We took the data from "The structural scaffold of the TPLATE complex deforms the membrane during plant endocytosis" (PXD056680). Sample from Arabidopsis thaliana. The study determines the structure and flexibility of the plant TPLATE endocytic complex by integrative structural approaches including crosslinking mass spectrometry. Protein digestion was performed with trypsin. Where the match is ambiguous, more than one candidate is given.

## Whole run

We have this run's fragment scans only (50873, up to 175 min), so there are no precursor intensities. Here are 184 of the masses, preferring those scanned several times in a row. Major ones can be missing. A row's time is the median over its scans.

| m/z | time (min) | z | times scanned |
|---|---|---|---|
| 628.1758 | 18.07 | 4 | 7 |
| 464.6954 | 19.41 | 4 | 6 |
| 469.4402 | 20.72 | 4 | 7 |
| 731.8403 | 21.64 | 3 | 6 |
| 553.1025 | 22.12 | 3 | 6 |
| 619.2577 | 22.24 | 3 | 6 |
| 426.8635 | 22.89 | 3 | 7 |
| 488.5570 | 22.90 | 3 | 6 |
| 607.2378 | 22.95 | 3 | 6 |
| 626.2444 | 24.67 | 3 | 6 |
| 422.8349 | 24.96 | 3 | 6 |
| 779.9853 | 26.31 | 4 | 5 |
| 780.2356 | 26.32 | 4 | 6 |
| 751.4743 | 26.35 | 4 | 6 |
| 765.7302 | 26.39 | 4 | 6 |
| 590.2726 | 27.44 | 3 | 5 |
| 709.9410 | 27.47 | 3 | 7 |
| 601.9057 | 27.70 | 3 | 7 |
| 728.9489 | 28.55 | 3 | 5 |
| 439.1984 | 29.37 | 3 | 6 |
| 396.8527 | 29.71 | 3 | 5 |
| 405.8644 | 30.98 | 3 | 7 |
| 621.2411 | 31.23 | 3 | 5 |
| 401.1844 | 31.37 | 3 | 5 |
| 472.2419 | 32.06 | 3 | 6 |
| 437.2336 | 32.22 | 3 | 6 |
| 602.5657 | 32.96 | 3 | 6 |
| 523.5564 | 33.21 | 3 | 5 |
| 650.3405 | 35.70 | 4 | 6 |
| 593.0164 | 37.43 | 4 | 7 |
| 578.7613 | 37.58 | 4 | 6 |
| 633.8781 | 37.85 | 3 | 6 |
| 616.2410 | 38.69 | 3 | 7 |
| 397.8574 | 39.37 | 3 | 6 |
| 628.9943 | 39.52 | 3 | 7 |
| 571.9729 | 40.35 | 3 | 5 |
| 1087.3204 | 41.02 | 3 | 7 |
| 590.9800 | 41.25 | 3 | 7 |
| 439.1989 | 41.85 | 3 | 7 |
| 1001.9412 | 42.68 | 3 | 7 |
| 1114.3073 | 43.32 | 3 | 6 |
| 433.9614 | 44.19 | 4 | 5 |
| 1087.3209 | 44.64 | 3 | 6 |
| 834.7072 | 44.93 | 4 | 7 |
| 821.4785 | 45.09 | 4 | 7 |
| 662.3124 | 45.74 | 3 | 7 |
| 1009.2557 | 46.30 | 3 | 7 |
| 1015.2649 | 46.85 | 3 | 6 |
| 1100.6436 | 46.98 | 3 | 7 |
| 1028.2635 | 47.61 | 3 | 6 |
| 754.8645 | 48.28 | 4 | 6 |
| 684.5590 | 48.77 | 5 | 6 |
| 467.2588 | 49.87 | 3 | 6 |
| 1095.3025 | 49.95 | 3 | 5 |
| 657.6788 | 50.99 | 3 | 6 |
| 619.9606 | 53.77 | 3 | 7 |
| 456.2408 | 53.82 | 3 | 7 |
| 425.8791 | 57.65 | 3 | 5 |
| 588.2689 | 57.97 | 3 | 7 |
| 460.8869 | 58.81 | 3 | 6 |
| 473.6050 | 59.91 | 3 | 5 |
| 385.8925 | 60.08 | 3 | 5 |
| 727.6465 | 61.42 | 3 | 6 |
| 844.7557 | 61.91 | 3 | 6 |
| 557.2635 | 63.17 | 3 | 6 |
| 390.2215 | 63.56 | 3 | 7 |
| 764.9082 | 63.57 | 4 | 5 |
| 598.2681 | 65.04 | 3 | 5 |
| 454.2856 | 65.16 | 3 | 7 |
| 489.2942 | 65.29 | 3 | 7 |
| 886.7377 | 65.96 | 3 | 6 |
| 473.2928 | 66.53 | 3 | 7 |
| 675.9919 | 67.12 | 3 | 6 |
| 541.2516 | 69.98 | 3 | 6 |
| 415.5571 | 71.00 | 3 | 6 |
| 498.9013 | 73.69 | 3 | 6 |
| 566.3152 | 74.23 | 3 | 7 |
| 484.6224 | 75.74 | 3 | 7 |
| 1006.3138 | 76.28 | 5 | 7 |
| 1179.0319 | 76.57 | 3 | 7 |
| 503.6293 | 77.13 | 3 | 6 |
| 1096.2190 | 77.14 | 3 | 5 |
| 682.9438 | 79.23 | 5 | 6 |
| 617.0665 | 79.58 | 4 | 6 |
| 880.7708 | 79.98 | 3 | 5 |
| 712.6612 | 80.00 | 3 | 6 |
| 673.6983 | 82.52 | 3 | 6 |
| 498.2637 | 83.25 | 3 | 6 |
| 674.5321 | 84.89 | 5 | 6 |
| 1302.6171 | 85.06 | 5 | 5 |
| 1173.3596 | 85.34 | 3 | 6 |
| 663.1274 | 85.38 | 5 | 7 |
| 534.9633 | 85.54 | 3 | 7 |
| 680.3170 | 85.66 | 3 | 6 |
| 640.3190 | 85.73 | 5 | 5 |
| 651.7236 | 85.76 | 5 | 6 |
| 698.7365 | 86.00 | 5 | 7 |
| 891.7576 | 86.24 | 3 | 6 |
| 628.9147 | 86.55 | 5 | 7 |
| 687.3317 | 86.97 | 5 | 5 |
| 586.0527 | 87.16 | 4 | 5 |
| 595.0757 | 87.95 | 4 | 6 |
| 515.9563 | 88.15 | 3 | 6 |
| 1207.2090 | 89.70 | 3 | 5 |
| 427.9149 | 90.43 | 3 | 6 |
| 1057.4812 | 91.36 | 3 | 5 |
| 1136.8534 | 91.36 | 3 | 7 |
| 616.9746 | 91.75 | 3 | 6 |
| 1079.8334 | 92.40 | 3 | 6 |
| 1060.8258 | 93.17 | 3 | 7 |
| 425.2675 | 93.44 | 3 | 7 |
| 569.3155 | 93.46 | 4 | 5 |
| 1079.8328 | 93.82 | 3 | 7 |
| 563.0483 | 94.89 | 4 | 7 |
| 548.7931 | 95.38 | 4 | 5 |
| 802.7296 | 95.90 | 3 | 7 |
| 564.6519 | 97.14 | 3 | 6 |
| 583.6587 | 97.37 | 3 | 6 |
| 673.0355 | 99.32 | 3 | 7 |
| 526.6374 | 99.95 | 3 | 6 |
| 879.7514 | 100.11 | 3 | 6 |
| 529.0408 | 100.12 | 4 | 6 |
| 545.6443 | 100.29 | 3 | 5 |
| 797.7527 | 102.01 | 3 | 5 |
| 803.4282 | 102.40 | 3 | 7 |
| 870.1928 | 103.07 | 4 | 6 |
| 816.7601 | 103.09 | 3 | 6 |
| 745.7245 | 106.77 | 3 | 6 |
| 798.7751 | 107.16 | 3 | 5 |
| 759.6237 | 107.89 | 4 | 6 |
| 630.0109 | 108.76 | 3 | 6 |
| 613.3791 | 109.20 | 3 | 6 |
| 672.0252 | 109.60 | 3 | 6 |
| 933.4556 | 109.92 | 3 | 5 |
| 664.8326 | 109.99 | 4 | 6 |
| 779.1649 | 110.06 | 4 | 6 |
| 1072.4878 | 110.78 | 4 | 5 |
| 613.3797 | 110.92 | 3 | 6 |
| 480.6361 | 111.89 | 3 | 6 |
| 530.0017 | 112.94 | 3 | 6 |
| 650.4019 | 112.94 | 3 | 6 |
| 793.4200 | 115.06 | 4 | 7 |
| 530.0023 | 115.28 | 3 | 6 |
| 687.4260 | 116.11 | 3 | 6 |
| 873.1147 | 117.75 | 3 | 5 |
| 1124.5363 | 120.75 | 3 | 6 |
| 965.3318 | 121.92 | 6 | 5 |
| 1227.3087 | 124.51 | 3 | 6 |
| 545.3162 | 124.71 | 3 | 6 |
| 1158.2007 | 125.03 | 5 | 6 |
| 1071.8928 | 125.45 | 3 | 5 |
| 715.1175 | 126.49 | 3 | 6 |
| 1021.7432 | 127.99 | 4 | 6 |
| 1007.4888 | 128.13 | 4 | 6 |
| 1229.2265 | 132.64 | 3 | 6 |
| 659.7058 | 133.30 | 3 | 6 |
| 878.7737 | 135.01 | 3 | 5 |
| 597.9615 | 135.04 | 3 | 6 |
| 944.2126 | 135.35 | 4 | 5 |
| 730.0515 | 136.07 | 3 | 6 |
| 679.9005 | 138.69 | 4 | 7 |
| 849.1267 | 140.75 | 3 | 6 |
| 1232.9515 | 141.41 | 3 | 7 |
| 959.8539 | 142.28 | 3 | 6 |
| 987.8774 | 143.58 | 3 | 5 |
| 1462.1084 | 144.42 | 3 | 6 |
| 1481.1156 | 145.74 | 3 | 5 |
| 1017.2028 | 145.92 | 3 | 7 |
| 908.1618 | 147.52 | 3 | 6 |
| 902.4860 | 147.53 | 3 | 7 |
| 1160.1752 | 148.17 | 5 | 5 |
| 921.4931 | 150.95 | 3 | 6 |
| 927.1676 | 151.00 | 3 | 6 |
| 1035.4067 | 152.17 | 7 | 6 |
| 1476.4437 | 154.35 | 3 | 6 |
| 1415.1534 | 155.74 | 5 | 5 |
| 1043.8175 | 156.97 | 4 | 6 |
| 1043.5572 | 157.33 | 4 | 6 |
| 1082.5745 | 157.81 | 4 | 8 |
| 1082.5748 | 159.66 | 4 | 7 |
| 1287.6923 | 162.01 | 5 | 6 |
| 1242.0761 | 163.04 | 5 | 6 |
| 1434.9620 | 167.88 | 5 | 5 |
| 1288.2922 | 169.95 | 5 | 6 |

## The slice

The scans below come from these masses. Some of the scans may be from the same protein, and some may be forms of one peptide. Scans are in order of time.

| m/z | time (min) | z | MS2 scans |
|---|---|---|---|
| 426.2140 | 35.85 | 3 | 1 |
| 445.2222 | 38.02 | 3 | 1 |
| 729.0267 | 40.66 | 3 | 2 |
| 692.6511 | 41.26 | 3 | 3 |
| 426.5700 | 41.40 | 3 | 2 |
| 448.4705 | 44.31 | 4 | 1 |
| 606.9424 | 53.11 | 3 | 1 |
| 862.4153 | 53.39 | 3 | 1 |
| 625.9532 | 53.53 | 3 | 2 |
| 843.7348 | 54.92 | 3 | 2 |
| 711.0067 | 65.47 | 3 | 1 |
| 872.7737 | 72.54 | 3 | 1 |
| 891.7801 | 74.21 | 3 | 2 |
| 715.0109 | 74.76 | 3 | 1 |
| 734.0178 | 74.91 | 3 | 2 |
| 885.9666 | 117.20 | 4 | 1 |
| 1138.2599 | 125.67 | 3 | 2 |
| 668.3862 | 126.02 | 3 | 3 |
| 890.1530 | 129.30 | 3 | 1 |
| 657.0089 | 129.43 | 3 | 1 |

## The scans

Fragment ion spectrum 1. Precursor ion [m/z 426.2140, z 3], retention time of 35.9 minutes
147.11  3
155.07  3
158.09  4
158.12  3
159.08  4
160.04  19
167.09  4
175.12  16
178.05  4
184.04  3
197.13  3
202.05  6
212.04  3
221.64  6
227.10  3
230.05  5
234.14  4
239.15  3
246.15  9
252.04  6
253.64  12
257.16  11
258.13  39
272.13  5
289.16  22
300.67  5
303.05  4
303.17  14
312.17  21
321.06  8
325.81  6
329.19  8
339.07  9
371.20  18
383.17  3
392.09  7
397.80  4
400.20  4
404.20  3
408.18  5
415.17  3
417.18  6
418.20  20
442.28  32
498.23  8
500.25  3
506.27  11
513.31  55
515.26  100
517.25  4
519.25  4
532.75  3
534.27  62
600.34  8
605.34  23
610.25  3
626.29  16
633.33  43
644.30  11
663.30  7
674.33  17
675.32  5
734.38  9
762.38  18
What it could be:
#1 VRDYVEPENR | 99%
Fragment assignments: y(1) 175.12 | y(2) 289.16 | y(3) 418.20 | y(4) 515.26 | y(4) 2+ 258.13 | y(5) 644.30 | b(3) 371.20 | b(4) 534.27 | b(5) 633.33 | b(6) 762.38 | y(1)-NH3 158.09 | y(2)-NH3 272.13 | y(4)-NH3 498.23 | y(5)-H2O 626.29 | b(2)-NH3 239.15 | a(4) 506.27 | a(5) 605.34 | a(6) 734.38 | internal EP 227.10

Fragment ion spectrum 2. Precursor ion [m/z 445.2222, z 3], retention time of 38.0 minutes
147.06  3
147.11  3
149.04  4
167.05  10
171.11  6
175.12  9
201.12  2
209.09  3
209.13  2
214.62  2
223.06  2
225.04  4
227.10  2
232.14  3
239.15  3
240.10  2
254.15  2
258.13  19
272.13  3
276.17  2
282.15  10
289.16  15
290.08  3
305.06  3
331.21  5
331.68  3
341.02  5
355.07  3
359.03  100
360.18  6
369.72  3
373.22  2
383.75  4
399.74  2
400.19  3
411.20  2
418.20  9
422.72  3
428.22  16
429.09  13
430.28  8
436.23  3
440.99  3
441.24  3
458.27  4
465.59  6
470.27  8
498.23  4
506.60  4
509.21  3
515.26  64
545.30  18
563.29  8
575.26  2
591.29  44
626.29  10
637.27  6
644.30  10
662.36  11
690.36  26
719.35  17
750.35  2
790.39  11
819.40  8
What it could be:
#1 [Carbamidomethyl]-VRDYVEPENR | 45%
#2 VRD[Carbamidomethyl]YVEPENR | 25%
#3 none of these | 30%
These differ only in where the modification sits.
Fragment assignments (top candidate): y(1) 175.12 | y(2) 289.16 | y(3) 418.20 | y(4) 515.26 | y(4) 2+ 258.13 | y(5) 644.30 | b(3) 428.22 | b(3) 2+ 214.62 | b(4) 591.29 | b(5) 690.36 | b(6) 819.40 | y(2)-NH3 272.13 | y(3)-H2O 400.19 | y(4)-NH3 498.23 | y(5)-H2O 626.29 | b(3)-NH3 411.20 | a(4) 563.29 | a(5) 662.36 | internal EP-H2O 209.09 | internal EP 227.10

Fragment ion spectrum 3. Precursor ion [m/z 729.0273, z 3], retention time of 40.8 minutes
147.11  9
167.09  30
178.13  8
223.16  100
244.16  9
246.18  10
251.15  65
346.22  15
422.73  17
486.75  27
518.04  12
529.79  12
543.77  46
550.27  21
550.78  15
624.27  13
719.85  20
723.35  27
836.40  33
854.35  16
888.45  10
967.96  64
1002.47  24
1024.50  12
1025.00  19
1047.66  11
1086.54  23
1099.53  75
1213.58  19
What it could be:
#1 HILATNH[Carbamidomethyl]QNPPQADDTEVK | 35%
#2 none of these | 65%
Fragment assignments: y(1) 147.11 | y(2) 246.18 | y(9) 1002.47 | y(10) 1099.53 | y(10) 2+ 550.27 | y(11) 1213.58 | y(17) 2+ 967.96 | y(18) 2+ 1024.50 | b(2) 251.15 | b(7) 2+ 422.73 | b(8) 2+ 486.75 | b(9) 1086.54 | b(9) 2+ 543.77 | b(3)-H2O 346.22 | a(2) 223.16 | precursor-NH3 3+ 723.35 | y(18) 2+ isotope 1025.00

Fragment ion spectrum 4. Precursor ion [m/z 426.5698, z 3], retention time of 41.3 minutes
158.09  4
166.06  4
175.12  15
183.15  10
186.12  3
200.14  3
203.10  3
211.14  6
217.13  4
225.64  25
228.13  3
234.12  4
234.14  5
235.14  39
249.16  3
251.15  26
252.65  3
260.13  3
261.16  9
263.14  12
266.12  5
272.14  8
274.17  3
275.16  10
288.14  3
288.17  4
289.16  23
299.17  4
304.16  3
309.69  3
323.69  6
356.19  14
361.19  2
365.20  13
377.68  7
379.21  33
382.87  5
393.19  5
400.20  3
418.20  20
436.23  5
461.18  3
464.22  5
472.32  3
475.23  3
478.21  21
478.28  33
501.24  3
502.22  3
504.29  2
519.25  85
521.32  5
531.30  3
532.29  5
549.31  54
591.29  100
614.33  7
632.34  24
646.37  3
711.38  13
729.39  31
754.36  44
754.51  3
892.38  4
What it could be:
#1 LHQVAPLTENR | 99%
Fragment assignments: y(1) 175.12 | y(2) 289.16 | y(3) 418.20 | y(4) 519.25 | y(4) 2+ 260.13 | y(5) 632.34 | y(6) 729.39 | y(6) 2+ 365.20 | b(2) 251.15 | b(3) 379.21 | b(4) 478.28 | b(5) 549.31 | b(5) 2+ 275.16 | b(6) 646.37 | b(6) 2+ 323.69 | y(1)-NH3 158.09 | y(2)-NH3 272.14 | y(3)-H2O 400.20 | y(4)-H2O 501.24 | y(4)-NH3 502.22 | y(5)-H2O 614.33 | y(6)-H2O 711.38 | y(6)-H2O 2+ 356.19 | b(3)-H2O 361.19 | b(5)-NH3 532.29 | a(5) 521.32 | internal PL-CO 183.15 | internal QV-CO 200.14 | internal PL 211.14 | internal QV 228.13 | internal HQ 266.12 | internal QVA 299.17 | internal HQVA 436.23

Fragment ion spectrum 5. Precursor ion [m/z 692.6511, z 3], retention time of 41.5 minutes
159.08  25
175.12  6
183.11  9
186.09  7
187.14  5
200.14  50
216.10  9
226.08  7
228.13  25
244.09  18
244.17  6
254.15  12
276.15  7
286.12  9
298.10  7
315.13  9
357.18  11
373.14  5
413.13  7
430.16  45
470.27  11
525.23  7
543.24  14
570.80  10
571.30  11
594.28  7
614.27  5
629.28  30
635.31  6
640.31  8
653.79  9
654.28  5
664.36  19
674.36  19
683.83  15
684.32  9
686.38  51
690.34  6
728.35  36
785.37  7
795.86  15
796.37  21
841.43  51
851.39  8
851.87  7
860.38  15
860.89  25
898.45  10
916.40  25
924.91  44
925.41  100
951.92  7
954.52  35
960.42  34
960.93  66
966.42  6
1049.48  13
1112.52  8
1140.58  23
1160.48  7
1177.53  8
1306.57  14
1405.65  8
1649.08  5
What it could be:
#1 [Carbamidomethyl]-VAEEGQVEQTEEEREEK | 80%
#2 none of these | 20%
Fragment assignments: y(2) 276.15 | y(5) 690.34 | y(8) 1049.48 | y(8) 2+ 525.23 | y(9) 1177.53 | y(10) 1306.57 | y(10) 2+ 653.79 | y(11) 1405.65 | y(13) 2+ 795.86 | y(14) 2+ 860.38 | y(15) 2+ 924.91 | y(16) 2+ 960.42 | b(2) 228.13 | b(3) 357.18 | b(5) 543.24 | y(14)-H2O 2+ 851.39 | y(14)-NH3 2+ 851.87 | y(15)-NH3 2+ 916.40 | y(16)-NH3 2+ 951.92 | b(6)-NH3 654.28 | a(2) 200.14 | internal EGQ 315.13 | y(13) 2+ isotope 796.37 | y(16) 2+ isotope 960.93

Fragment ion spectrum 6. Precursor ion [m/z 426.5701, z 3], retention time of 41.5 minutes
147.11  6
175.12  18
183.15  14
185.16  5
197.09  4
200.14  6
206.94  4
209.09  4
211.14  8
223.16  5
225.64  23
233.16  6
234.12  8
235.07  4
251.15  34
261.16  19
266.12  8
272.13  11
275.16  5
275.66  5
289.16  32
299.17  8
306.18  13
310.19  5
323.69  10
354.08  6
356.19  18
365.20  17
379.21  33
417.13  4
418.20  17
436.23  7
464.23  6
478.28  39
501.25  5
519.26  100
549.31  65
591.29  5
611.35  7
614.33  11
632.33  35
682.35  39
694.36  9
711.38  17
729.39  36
Same precursor as scan 4 and at about the same time. Recurring here: that scan's b(5) 2+, b(6) 2+, y(1), y(2), y(3), y(5), y(6) and y(6) 2+.
What it could be:
#1 LHQVAPLTENR | 99%
Fragment assignments: y(1) 175.12 | y(2) 289.16 | y(3) 418.20 | y(5) 632.33 | y(6) 729.39 | y(6) 2+ 365.20 | b(2) 251.15 | b(3) 379.21 | b(4) 478.28 | b(5) 549.31 | b(5) 2+ 275.16 | b(6) 2+ 323.69 | y(2)-NH3 272.13 | y(5)-H2O 614.33 | y(6)-H2O 711.38 | y(6)-H2O 2+ 356.19 | a(2) 223.16 | internal PL-CO 183.15 | internal PL 211.14 | internal HQ 266.12 | internal QVA 299.17 | internal HQVA 436.23

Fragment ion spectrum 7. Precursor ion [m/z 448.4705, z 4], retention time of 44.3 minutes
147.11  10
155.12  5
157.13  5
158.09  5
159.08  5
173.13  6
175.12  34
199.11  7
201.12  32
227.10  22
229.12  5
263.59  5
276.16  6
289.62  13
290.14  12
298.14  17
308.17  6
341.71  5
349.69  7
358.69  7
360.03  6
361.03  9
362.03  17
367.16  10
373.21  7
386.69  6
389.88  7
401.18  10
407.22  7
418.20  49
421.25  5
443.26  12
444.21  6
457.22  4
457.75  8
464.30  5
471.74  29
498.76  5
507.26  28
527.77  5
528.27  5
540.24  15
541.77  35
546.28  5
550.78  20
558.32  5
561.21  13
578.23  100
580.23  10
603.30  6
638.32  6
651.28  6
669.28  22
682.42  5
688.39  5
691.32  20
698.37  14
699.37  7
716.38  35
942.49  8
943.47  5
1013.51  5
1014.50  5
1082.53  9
What it could be:
#1 LGHIHSAPEASLC[Carbamidomethyl]QDR | 99%
Fragment assignments: y(1) 175.12 | y(2) 290.14 | y(3) 418.20 | y(4) 578.23 | y(4) 2+ 289.62 | y(5) 691.32 | b(3) 308.17 | b(4) 421.25 | b(5) 558.32 | b(7) 716.38 | b(7) 2+ 358.69 | b(8) 2+ 407.22 | b(9) 942.49 | b(9) 2+ 471.74 | b(10) 1013.51 | b(10) 2+ 507.26 | b(11) 2+ 550.78 | y(1)-NH3 158.09 | y(3)-NH3 401.18 | y(4)-NH3 561.21 | b(7)-H2O 698.37 | b(7)-H2O 2+ 349.69 | b(11)-H2O 1082.53 | b(11)-H2O 2+ 541.77 | a(7) 688.39 | precursor-NH3 4+ 444.21 | internal SA 159.08 | internal SL-CO 173.13 | internal PE-CO 199.11 | internal SL 201.12 | internal PE 227.10 | internal APE 298.14 | b(10) isotope 1014.50

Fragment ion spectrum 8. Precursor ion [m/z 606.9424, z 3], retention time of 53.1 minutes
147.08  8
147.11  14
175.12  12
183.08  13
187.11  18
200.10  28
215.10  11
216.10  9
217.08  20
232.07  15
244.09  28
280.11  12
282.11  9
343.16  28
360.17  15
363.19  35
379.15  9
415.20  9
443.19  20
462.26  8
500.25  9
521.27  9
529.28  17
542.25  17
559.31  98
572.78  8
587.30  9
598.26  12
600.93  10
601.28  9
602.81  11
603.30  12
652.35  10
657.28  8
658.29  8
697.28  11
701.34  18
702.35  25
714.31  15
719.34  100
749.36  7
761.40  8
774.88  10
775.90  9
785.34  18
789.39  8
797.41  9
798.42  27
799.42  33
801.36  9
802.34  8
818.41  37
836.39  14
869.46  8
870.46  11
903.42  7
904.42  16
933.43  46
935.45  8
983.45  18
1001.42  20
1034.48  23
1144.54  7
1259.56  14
What it could be:
#1 AQNEVDGATDVC[Carbamidomethyl]PVSEK | 99%
Fragment assignments: y(1) 147.11 | y(3) 363.19 | y(4) 462.26 | y(5) 559.31 | y(6) 719.34 | y(6) 2+ 360.17 | y(7) 818.41 | y(8) 933.43 | y(9) 1034.48 | b(2) 200.10 | b(4) 443.19 | b(5) 542.25 | b(6) 657.28 | b(7) 714.31 | b(8) 785.34 | b(10) 1001.42 | y(11)-H2O 1144.54 | y(12)-H2O 1259.56 | y(15)-H2O 2+ 801.36 | b(2)-NH3 183.08 | b(7)-NH3 697.28 | precursor-H2O 3+ 600.93 | internal VS 187.11 | internal VD 215.10 | internal NE-CO 216.10 | internal TD 217.08 | internal NE 244.09 | internal NEV 343.16

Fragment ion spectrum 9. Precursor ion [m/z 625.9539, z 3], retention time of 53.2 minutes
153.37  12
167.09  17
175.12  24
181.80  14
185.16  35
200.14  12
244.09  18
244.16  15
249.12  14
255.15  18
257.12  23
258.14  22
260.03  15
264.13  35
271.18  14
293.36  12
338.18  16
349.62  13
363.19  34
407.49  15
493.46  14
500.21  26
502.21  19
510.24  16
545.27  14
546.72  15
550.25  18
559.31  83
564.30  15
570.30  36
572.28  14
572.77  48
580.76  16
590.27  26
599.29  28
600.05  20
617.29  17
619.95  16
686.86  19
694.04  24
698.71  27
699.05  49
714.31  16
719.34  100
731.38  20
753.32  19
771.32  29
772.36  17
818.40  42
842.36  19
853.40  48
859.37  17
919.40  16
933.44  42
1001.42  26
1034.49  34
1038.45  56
Relative to scan 8, the neutral mass is about 57.03 Da heavier. The peaks in common include scan 8's y(3), y(5), y(6), y(7), y(8) and y(9). Moved by the same mass: scan 8's b(6) to 714.31, b(7) to 771.32, b(8) to 842.36.
What it could be:
#1 [Carbamidomethyl]-AQNEVDGATDVC[Carbamidomethyl]PVSEK | 70%
#2 none of these | 30%
Fragment assignments: y(3) 363.19 | y(5) 559.31 | y(6) 719.34 | y(7) 818.40 | y(8) 933.44 | y(9) 1034.49 | b(2) 257.12 | b(4) 500.21 | b(6) 714.31 | b(7) 771.32 | b(8) 842.36 | y(2)-H2O 258.14 | y(11)-H2O 2+ 572.77 | b(7)-H2O 753.32 | precursor-H2O 3+ 619.95 | internal NE 244.09

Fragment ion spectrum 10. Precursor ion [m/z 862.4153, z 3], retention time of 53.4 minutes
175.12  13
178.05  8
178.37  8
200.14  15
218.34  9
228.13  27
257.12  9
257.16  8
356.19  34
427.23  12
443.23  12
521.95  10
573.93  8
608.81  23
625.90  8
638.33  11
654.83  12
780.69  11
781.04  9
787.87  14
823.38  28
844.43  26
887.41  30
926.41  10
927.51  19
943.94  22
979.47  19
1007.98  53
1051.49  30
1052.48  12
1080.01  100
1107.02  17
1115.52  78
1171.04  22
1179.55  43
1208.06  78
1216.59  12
What it could be:
#1 [Carbamidomethyl]-IGQAGSGALQAENDSSDQSIRPNGR | 85%
#2 none of these | 15%
Fragment assignments: y(1) 175.12 | y(4) 443.23 | y(8) 927.51 | y(11) 1216.59 | y(11) 2+ 608.81 | y(15) 2+ 823.38 | y(16) 2+ 887.41 | y(17) 2+ 943.94 | y(18) 2+ 979.47 | y(19) 2+ 1007.98 | y(20) 2+ 1051.49 | y(21) 2+ 1080.01 | y(22) 2+ 1115.52 | y(23) 2+ 1179.55 | y(24) 2+ 1208.06 | b(2) 228.13 | b(3) 356.19 | b(4) 427.23 | y(22)-NH3 2+ 1107.02 | y(23)-NH3 2+ 1171.04 | a(2) 200.14 | internal GQA 257.12

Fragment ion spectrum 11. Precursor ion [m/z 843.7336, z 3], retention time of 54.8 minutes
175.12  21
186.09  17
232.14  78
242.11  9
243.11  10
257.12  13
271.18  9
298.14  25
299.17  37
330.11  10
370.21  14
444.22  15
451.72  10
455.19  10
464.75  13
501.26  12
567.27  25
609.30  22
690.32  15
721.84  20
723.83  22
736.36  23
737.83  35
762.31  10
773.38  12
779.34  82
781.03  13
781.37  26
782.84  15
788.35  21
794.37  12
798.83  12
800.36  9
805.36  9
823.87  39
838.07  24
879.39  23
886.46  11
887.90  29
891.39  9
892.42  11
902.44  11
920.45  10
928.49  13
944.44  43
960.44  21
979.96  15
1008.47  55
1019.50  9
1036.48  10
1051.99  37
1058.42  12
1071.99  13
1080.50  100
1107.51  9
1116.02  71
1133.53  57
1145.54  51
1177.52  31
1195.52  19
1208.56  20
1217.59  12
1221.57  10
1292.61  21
Relative to scan 10, this peptide measures about 56.05 Da lighter. Recurring here: scan 10's y(1). Moved by the same mass, divided by the ion's charge: scan 10's y(19) 2+ to 979.96 (y(18) 2+ here), y(21) 2+ to 1051.99 (y(20) 2+ here).
What it could be:
#1 IGQAGSGALQAENDSSDQSIRPN[Deamidated]GR | 99%
Fragment assignments: y(1) 175.12 | y(2) 232.14 | y(4) 444.22 | y(8) 928.49 | y(8) 2+ 464.75 | y(11) 1217.59 | y(11) 2+ 609.30 | y(13) 2+ 723.83 | y(14) 2+ 788.35 | y(15) 2+ 823.87 | y(16) 2+ 887.90 | y(17) 2+ 944.44 | y(18) 2+ 979.96 | y(19) 2+ 1008.47 | y(20) 2+ 1051.99 | y(21) 2+ 1080.50 | y(22) 2+ 1116.02 | y(24) 2+ 1208.56 | b(3) 299.17 | b(4) 370.21 | y(14)-H2O 2+ 779.34 | y(16)-NH3 2+ 879.39 | y(21)-NH3 2+ 1071.99 | y(22)-NH3 2+ 1107.51 | a(3) 271.18 | precursor-NH3 3+ 838.07 | internal GQ 186.09 | internal GQA 257.12

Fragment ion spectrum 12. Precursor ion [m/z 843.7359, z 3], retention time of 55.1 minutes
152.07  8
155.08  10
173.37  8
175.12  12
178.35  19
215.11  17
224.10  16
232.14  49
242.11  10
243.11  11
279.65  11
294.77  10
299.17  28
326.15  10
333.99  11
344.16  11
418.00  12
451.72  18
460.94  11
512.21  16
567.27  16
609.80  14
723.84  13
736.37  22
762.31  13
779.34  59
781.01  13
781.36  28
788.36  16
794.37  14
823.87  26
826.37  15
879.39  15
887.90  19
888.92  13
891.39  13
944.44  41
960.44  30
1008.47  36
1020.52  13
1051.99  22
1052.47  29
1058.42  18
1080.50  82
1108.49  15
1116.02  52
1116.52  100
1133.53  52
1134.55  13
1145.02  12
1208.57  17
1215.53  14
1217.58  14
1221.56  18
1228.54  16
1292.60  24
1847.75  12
The same precursor as scan 11 and at about the same time. Shared peaks include scan 11's y(15) 2+, y(16) 2+, y(17) 2+, y(19) 2+, y(20) 2+, y(21) 2+, y(22) 2+ and y(24) 2+.
What it could be:
#1 IGQAGSGALQAENDSSDQSIRPN[Deamidated]GR | 99%
Fragment assignments: y(1) 175.12 | y(2) 232.14 | y(11) 1217.58 | y(13) 2+ 723.84 | y(14) 2+ 788.36 | y(15) 2+ 823.87 | y(16) 2+ 887.90 | y(17) 2+ 944.44 | y(19) 2+ 1008.47 | y(20) 2+ 1051.99 | y(21) 2+ 1080.50 | y(22) 2+ 1116.02 | y(24) 2+ 1208.57 | b(3) 299.17 | y(2)-NH3 215.11 | y(14)-H2O 2+ 779.34 | y(16)-NH3 2+ 879.39 | internal QAGS 344.16 | y(22) 2+ isotope 1116.52

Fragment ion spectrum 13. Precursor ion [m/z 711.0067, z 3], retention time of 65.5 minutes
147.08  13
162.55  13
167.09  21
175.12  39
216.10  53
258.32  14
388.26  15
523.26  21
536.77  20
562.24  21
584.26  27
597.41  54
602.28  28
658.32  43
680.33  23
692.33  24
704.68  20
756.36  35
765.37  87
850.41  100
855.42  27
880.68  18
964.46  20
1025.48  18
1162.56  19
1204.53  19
What it could be:
#1 SQVTGEPGVGGPTNPTESFNR | 90%
Fragment assignments: y(1) 175.12 | y(4) 523.26 | y(7) 850.41 | y(10) 1162.56 | y(15) 2+ 765.37 | b(2) 216.10 | b(6) 602.28 | b(9) 855.42 | b(6)-H2O 584.26

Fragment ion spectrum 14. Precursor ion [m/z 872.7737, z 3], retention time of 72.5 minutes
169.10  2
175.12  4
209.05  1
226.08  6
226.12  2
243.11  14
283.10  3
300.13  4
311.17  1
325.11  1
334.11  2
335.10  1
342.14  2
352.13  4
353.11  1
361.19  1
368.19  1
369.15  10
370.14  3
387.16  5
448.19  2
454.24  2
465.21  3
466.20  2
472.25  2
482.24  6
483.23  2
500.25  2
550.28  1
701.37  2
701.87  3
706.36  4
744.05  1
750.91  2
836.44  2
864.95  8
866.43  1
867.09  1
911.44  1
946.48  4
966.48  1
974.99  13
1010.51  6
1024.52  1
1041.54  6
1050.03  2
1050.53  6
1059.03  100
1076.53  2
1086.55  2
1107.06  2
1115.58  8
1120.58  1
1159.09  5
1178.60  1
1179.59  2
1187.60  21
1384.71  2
What it could be:
#1 NQGSLPAGYGGNVGFRPGQGGNSGVLR | 99%
Fragment assignments: y(1) 175.12 | y(11) 1041.54 | y(14) 2+ 701.37 | y(15) 2+ 750.91 | y(17) 2+ 836.44 | y(18) 2+ 864.95 | y(19) 2+ 946.48 | y(20) 2+ 974.99 | y(21) 2+ 1010.51 | y(22) 2+ 1059.03 | y(23) 2+ 1115.58 | y(24) 2+ 1159.09 | y(25) 2+ 1187.60 | b(2) 243.11 | b(3) 300.13 | b(4) 387.16 | b(5) 500.25 | y(11)-NH3 1024.52 | y(14)-NH3 1384.71 | y(20)-NH3 2+ 966.48 | y(22)-H2O 2+ 1050.03 | y(22)-NH3 2+ 1050.53 | y(23)-NH3 2+ 1107.06 | y(25)-H2O 2+ 1178.60 | b(2)-NH3 226.08 | b(3)-NH3 283.10 | b(4)-H2O 369.15 | b(4)-NH3 370.14 | b(5)-H2O 482.24 | a(5) 472.25 | precursor-NH3 3+ 867.09 | internal PA 169.10 | internal PAG 226.12 | y(14) 2+ isotope 701.87

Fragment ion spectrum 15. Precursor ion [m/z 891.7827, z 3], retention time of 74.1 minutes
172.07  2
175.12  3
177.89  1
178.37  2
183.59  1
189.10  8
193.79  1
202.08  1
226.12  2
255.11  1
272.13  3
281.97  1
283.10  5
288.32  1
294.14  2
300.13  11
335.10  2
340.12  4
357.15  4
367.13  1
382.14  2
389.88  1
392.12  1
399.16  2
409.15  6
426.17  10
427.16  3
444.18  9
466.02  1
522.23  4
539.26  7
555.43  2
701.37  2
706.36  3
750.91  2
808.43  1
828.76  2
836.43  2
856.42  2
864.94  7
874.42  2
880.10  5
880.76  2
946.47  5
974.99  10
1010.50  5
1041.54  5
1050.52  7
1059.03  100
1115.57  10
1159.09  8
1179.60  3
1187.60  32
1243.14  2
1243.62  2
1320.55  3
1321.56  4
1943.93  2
Against scan 14, the neutral mass is about 57.03 Da heavier. Recurring here: that scan's y(18) 2+, y(19) 2+, y(20) 2+, y(21) 2+, y(22) 2+, y(23) 2+, y(24) 2+ and y(25) 2+. Moved by the same mass: scan 14's b(2) to 300.13, b(3) to 357.15, b(4) to 444.18.
What it could be:
#1 [Carbamidomethyl]-NQGSLPAGYGGNVGFRPGQGGNSGVLR | 80%
#2 none of these | 20%
Fragment assignments: y(1) 175.12 | y(11) 1041.54 | y(14) 2+ 701.37 | y(17) 2+ 836.43 | y(18) 2+ 864.94 | y(19) 2+ 946.47 | y(20) 2+ 974.99 | y(21) 2+ 1010.50 | y(22) 2+ 1059.03 | y(23) 2+ 1115.57 | y(24) 2+ 1159.09 | y(25) 2+ 1187.60 | b(1) 172.07 | b(2) 300.13 | b(3) 357.15 | b(4) 444.18 | y(22)-NH3 2+ 1050.52 | b(2)-NH3 283.10 | b(3)-NH3 340.12 | b(4)-H2O 426.17 | b(4)-NH3 427.16 | b(5)-H2O 539.26 | a(2) 272.13 | internal NS 202.08 | internal PAG 226.12

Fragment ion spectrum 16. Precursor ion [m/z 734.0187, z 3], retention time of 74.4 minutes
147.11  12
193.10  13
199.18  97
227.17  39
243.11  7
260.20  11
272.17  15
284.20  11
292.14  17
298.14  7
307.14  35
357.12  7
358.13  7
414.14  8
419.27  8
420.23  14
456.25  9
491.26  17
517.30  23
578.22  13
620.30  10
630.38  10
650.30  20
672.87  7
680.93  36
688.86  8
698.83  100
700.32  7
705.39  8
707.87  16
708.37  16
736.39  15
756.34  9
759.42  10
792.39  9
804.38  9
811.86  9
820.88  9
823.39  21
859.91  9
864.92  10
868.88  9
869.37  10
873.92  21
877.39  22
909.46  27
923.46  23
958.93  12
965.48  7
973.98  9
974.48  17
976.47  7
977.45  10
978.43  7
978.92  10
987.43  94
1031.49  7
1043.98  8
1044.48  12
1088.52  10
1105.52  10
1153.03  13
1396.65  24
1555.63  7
What it could be:
#1 LLGYNQDPH[Carbamidomethyl]EENIEALC[Carbamidomethyl]K | 90%
Fragment assignments: y(1) 147.11 | y(2) 307.14 | y(3) 420.23 | y(4) 491.26 | y(5) 620.30 | y(8) 976.47 | y(9) 1105.52 | y(10) 2+ 650.30 | y(11) 1396.65 | y(11) 2+ 698.83 | y(12) 2+ 756.34 | y(14) 2+ 877.39 | y(15) 2+ 958.93 | y(16) 2+ 987.43 | y(17) 2+ 1043.98 | b(2) 227.17 | b(3) 284.20 | b(7) 804.38 | y(13)-NH3 2+ 811.86 | y(14)-NH3 2+ 868.88 | y(16)-H2O 2+ 978.43 | y(16)-NH3 2+ 978.92 | a(2) 199.18 | internal NQ 243.11 | internal PH[Carbamidomethyl] 292.14 | internal NQD 358.13 | y(14)-NH3 2+ isotope 869.37 | y(17) 2+ isotope 1044.48

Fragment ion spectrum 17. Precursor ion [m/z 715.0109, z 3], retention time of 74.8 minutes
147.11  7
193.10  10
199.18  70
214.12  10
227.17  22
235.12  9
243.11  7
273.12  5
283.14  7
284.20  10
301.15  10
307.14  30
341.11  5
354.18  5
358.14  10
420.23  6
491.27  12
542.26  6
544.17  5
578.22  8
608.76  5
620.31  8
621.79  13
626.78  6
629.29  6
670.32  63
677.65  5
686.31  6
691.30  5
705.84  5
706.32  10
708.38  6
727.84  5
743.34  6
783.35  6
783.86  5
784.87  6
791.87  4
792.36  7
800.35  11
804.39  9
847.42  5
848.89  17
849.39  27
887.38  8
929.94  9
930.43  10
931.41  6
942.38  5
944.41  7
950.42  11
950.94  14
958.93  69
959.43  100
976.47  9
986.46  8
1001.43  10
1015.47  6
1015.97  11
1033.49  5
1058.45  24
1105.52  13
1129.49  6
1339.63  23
Compared with scan 16, the neutral mass is about 57.02 Da lighter. Recurring here: that scan's b(7), y(1), y(2), y(3), y(4), y(5), y(8) and y(9). Moved by the same mass, divided by the ion's charge: that scan's y(10) 2+ to 621.79, y(11) to 1339.63, y(11) 2+ to 670.32, y(12) 2+ to 727.84, y(14) 2+ to 848.89.
What it could be:
#1 LLGYNQDPHEENIEALC[Carbamidomethyl]K | 99%
Fragment assignments: y(1) 147.11 | y(2) 307.14 | y(3) 420.23 | y(4) 491.27 | y(5) 620.31 | y(8) 976.47 | y(9) 1105.52 | y(10) 2+ 621.79 | y(11) 1339.63 | y(11) 2+ 670.32 | y(12) 2+ 727.84 | y(13) 2+ 791.87 | y(14) 2+ 848.89 | y(15) 2+ 930.43 | y(16) 2+ 958.93 | y(17) 2+ 1015.47 | b(2) 227.17 | b(3) 284.20 | b(7) 804.39 | y(13)-NH3 2+ 783.35 | y(16)-NH3 2+ 950.42 | a(2) 199.18 | internal PH 235.12 | internal NQ 243.11 | internal NQD 358.14 | y(14) 2+ isotope 849.39 | y(16) 2+ isotope 959.43 | y(17) 2+ isotope 1015.97

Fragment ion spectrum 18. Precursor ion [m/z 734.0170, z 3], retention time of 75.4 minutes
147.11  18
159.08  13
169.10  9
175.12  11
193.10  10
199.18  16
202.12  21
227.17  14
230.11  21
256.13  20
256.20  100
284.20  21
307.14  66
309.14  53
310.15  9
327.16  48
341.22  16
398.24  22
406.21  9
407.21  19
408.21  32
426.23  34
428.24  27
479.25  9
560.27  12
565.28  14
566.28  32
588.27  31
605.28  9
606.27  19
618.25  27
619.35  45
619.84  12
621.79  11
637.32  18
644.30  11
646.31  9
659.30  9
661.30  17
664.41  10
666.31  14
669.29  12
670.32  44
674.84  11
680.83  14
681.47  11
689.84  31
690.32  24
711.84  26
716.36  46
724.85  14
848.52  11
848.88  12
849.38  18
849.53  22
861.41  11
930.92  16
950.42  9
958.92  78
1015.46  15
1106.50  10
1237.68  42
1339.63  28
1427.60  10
What it could be:
#1 [Carbamidomethyl]-LLGYNQDPHEENIEALC[Carbamidomethyl]K | 35%
#2 none of these | 65%
Fragment assignments: y(1) 147.11 | y(2) 307.14 | y(10) 2+ 621.79 | y(11) 1339.63 | y(11) 2+ 670.32 | y(14) 2+ 848.88 | y(16) 2+ 958.92 | y(17) 2+ 1015.46 | b(2) 284.20 | b(3) 341.22 | b(7) 861.41 | y(6)-NH3 716.36 | y(11)-H2O 2+ 661.30 | y(16)-NH3 2+ 950.42 | a(2) 256.20 | y(14) 2+ isotope 849.38

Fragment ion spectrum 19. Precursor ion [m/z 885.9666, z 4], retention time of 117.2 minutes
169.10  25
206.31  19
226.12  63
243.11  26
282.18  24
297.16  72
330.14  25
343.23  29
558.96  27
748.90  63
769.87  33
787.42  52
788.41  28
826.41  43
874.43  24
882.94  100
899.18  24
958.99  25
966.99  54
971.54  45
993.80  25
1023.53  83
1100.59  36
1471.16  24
What it could be:
#1 KESSNVVHDVSNQNLLPAIPQAVEAIVDTEPVK | 90%
Fragment assignments: y(3) 343.23 | y(7) 787.42 | y(9) 971.54 | y(10) 1100.59 | b(14) 2+ 769.87 | b(15) 2+ 826.41 | b(16) 2+ 882.94 | b(18) 2+ 966.99 | b(19) 2+ 1023.53 | b(16)-NH3 2+ 874.43 | internal PA 169.10 | internal PQ 226.12 | internal NQ 243.11 | internal LPA 282.18 | internal PQA 297.16 | internal SNQ 330.14

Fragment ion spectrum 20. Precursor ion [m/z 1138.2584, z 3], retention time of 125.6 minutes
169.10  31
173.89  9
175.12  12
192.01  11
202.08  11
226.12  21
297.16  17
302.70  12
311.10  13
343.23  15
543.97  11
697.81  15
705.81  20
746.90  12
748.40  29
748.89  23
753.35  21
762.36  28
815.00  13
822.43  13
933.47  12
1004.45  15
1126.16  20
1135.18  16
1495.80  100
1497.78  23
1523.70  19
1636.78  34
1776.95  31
Relative to scan 19, this peptide measures about 128.08 Da lighter. Recurring here: scan 19's y(3). Shifted by that mass, divided by the ion's charge: that scan's b(14) 2+ to 705.81 (b(13) 2+ here), b(15) 2+ to 762.36 (b(14) 2+ here).
What it could be:
#1 ESSNVVHDVSNQNLLPAIPQAVEAIVDTEPVK | 60%
#2 none of these | 40%
Fragment assignments: y(3) 343.23 | y(14) 1495.80 | y(14) 2+ 748.40 | y(17) 1776.95 | b(7) 753.35 | b(13) 2+ 705.81 | b(14) 1523.70 | b(14) 2+ 762.36 | b(15) 1636.78 | internal PA 169.10 | internal SN 202.08 | internal PQ 226.12 | internal PQA 297.16

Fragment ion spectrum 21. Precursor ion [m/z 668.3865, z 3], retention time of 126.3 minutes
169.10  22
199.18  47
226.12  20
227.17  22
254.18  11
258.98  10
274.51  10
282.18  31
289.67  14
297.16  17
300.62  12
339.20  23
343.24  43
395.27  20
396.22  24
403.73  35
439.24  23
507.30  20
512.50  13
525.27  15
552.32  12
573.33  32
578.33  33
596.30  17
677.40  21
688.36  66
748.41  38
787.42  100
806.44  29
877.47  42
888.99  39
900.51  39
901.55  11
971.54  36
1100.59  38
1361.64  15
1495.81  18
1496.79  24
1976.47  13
Relative to scan 19, the neutral mass is about 1537.70 Da lighter. Recurring here: that scan's y(3), y(7), y(9) and y(10).
What it could be:
#1 LLPAIPQAVEAIVDTEPVK | 99%
Fragment assignments: y(3) 343.24 | y(5) 573.33 | y(6) 688.36 | y(7) 787.42 | y(8) 900.51 | y(9) 971.54 | y(10) 1100.59 | y(14) 1495.81 | y(14) 2+ 748.41 | y(17) 2+ 888.99 | b(2) 227.17 | b(4) 395.27 | a(2) 199.18 | internal PA 169.10 | internal PQ 226.12 | internal LPA 282.18 | internal PQA 297.16 | internal IPQ 339.20 | internal PQAV 396.22 | internal PAIPQ 507.30 | internal PQAVE 525.27 | internal PAIPQA 578.33

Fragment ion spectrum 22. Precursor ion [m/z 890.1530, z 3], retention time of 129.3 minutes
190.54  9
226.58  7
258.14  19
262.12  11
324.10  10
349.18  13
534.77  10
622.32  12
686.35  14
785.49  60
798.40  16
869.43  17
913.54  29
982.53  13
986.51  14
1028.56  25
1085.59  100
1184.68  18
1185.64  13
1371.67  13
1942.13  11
What it could be:
#1 [Carbamidomethyl]-LSPDTVQAINFAGLVGDGAPLIISSR | 35%
#2 none of these | 65%
Fragment assignments: y(3) 349.18 | y(7) 785.49 | y(9) 913.54 | y(10) 1028.56 | y(11) 1085.59 | y(12) 1184.68 | b(2) 258.14 | b(7) 798.40 | b(8) 869.43 | b(9) 982.53 | b(13) 1371.67 | internal NF 262.12

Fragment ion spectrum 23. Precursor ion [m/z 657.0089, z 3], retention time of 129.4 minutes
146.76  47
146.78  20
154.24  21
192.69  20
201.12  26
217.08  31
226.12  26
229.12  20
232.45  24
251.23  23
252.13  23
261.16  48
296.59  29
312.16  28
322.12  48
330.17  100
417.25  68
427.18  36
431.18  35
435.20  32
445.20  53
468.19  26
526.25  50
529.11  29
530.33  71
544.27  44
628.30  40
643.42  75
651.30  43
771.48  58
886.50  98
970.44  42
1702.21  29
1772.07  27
What it could be:
#1 [Carbamyl]-MFLFSVSDLDGALLGVNK | 75%
#2 none of these | 25%
Fragment assignments: y(2) 261.16 | y(4) 417.25 | y(5) 530.33 | y(6) 643.42 | y(8) 771.48 | y(9) 886.50 | b(2) 322.12 | b(8) 970.44 | b(5)-H2O 651.30 | internal DL-CO 201.12 | internal DL 229.12

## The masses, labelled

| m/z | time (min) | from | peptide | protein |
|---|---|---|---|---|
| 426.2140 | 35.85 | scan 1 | VRDYVEPENR | Protein kinase domain-containing protein (A0A5S9UQU0) |
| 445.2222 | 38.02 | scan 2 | [Carbamidomethyl]-VRDYVEPENR (only a guess) | Protein kinase domain-containing protein (A0A5S9UQU0), if the peptide is right |
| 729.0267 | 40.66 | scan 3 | HILATNH[Carbamidomethyl]QNPPQADDTEVK (only a guess) | Protein kinase domain-containing protein (A0A5S9UQU0), if the peptide is right |
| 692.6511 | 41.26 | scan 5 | [Carbamidomethyl]-VAEEGQVEQTEEEREEK (uncertain) | EIF4G, if the peptide is right |
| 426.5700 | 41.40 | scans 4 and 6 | LHQVAPLTENR | Protein kinase domain-containing protein (A0A5S9UQU0) |
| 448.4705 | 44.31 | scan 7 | LGHIHSAPEASLC[Carbamidomethyl]QDR | Protein kinase domain-containing protein (A0A5S9UQU0) |
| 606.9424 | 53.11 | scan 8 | AQNEVDGATDVC[Carbamidomethyl]PVSEK | EIF4G |
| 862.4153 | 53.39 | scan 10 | [Carbamidomethyl]-IGQAGSGALQAENDSSDQSIRPNGR | a variant or close relative of TAF5 |
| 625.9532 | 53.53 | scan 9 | [Carbamidomethyl]-AQNEVDGATDVC[Carbamidomethyl]PVSEK (uncertain) | EIF4G, if the peptide is right |
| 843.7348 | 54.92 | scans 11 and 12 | IGQAGSGALQAENDSSDQSIRPN[Deamidated]GR | a variant or close relative of TAF5 |
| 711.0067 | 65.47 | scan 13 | SQVTGEPGVGGPTNPTESFNR | EIF4G |
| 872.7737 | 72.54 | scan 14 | NQGSLPAGYGGNVGFRPGQGGNSGVLR | EIF4G |
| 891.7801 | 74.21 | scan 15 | [Carbamidomethyl]-NQGSLPAGYGGNVGFRPGQGGNSGVLR (uncertain) | EIF4G, if the peptide is right |
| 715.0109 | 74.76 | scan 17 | LLGYNQDPHEENIEALC[Carbamidomethyl]K | EIF4G |
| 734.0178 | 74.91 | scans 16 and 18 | LLGYNQDPH[Carbamidomethyl]EENIEALC[Carbamidomethyl]K | EIF4G |
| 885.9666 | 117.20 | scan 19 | KESSNVVHDVSNQNLLPAIPQAVEAIVDTEPVK | EIF4G |
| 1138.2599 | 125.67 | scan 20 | ESSNVVHDVSNQNLLPAIPQAVEAIVDTEPVK (uncertain) | EIF4G, if the peptide is right |
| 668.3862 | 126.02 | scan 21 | LLPAIPQAVEAIVDTEPVK | EIF4G |
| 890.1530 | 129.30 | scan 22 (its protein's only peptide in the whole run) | [Carbamidomethyl]-LSPDTVQAINFAGLVGDGAPLIISSR (only a guess) | Syndetin (A0A178VVF6), if the peptide is right (rests on one peptide) |
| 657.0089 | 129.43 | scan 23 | [Carbamyl]-MFLFSVSDLDGALLGVNK (uncertain) | Protein kinase domain-containing protein (A0A5S9UQU0), if the peptide is right |

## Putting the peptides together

- Scans 1, 4, 6 and 7: 3 peptides of Protein kinase domain-containing protein (At1g16270, A0A5S9UQU0). These scans cover residues 129-144, 476-485 and 791-801 of its 1147 residues. Scans 2, 3 and 23 may belong here too.
- Scans 8, 13, 14, 16, 17, 19 and 21: 6 peptides of Eukaryotic translation initiation factor 4G (EIF4G, Q76E23). These scans cover residues 102-122, 750-766, 843-875, 996-1022 and 1250-1267 of its 1727 residues. Scans 5, 9, 15, 18 and 20 may belong here too.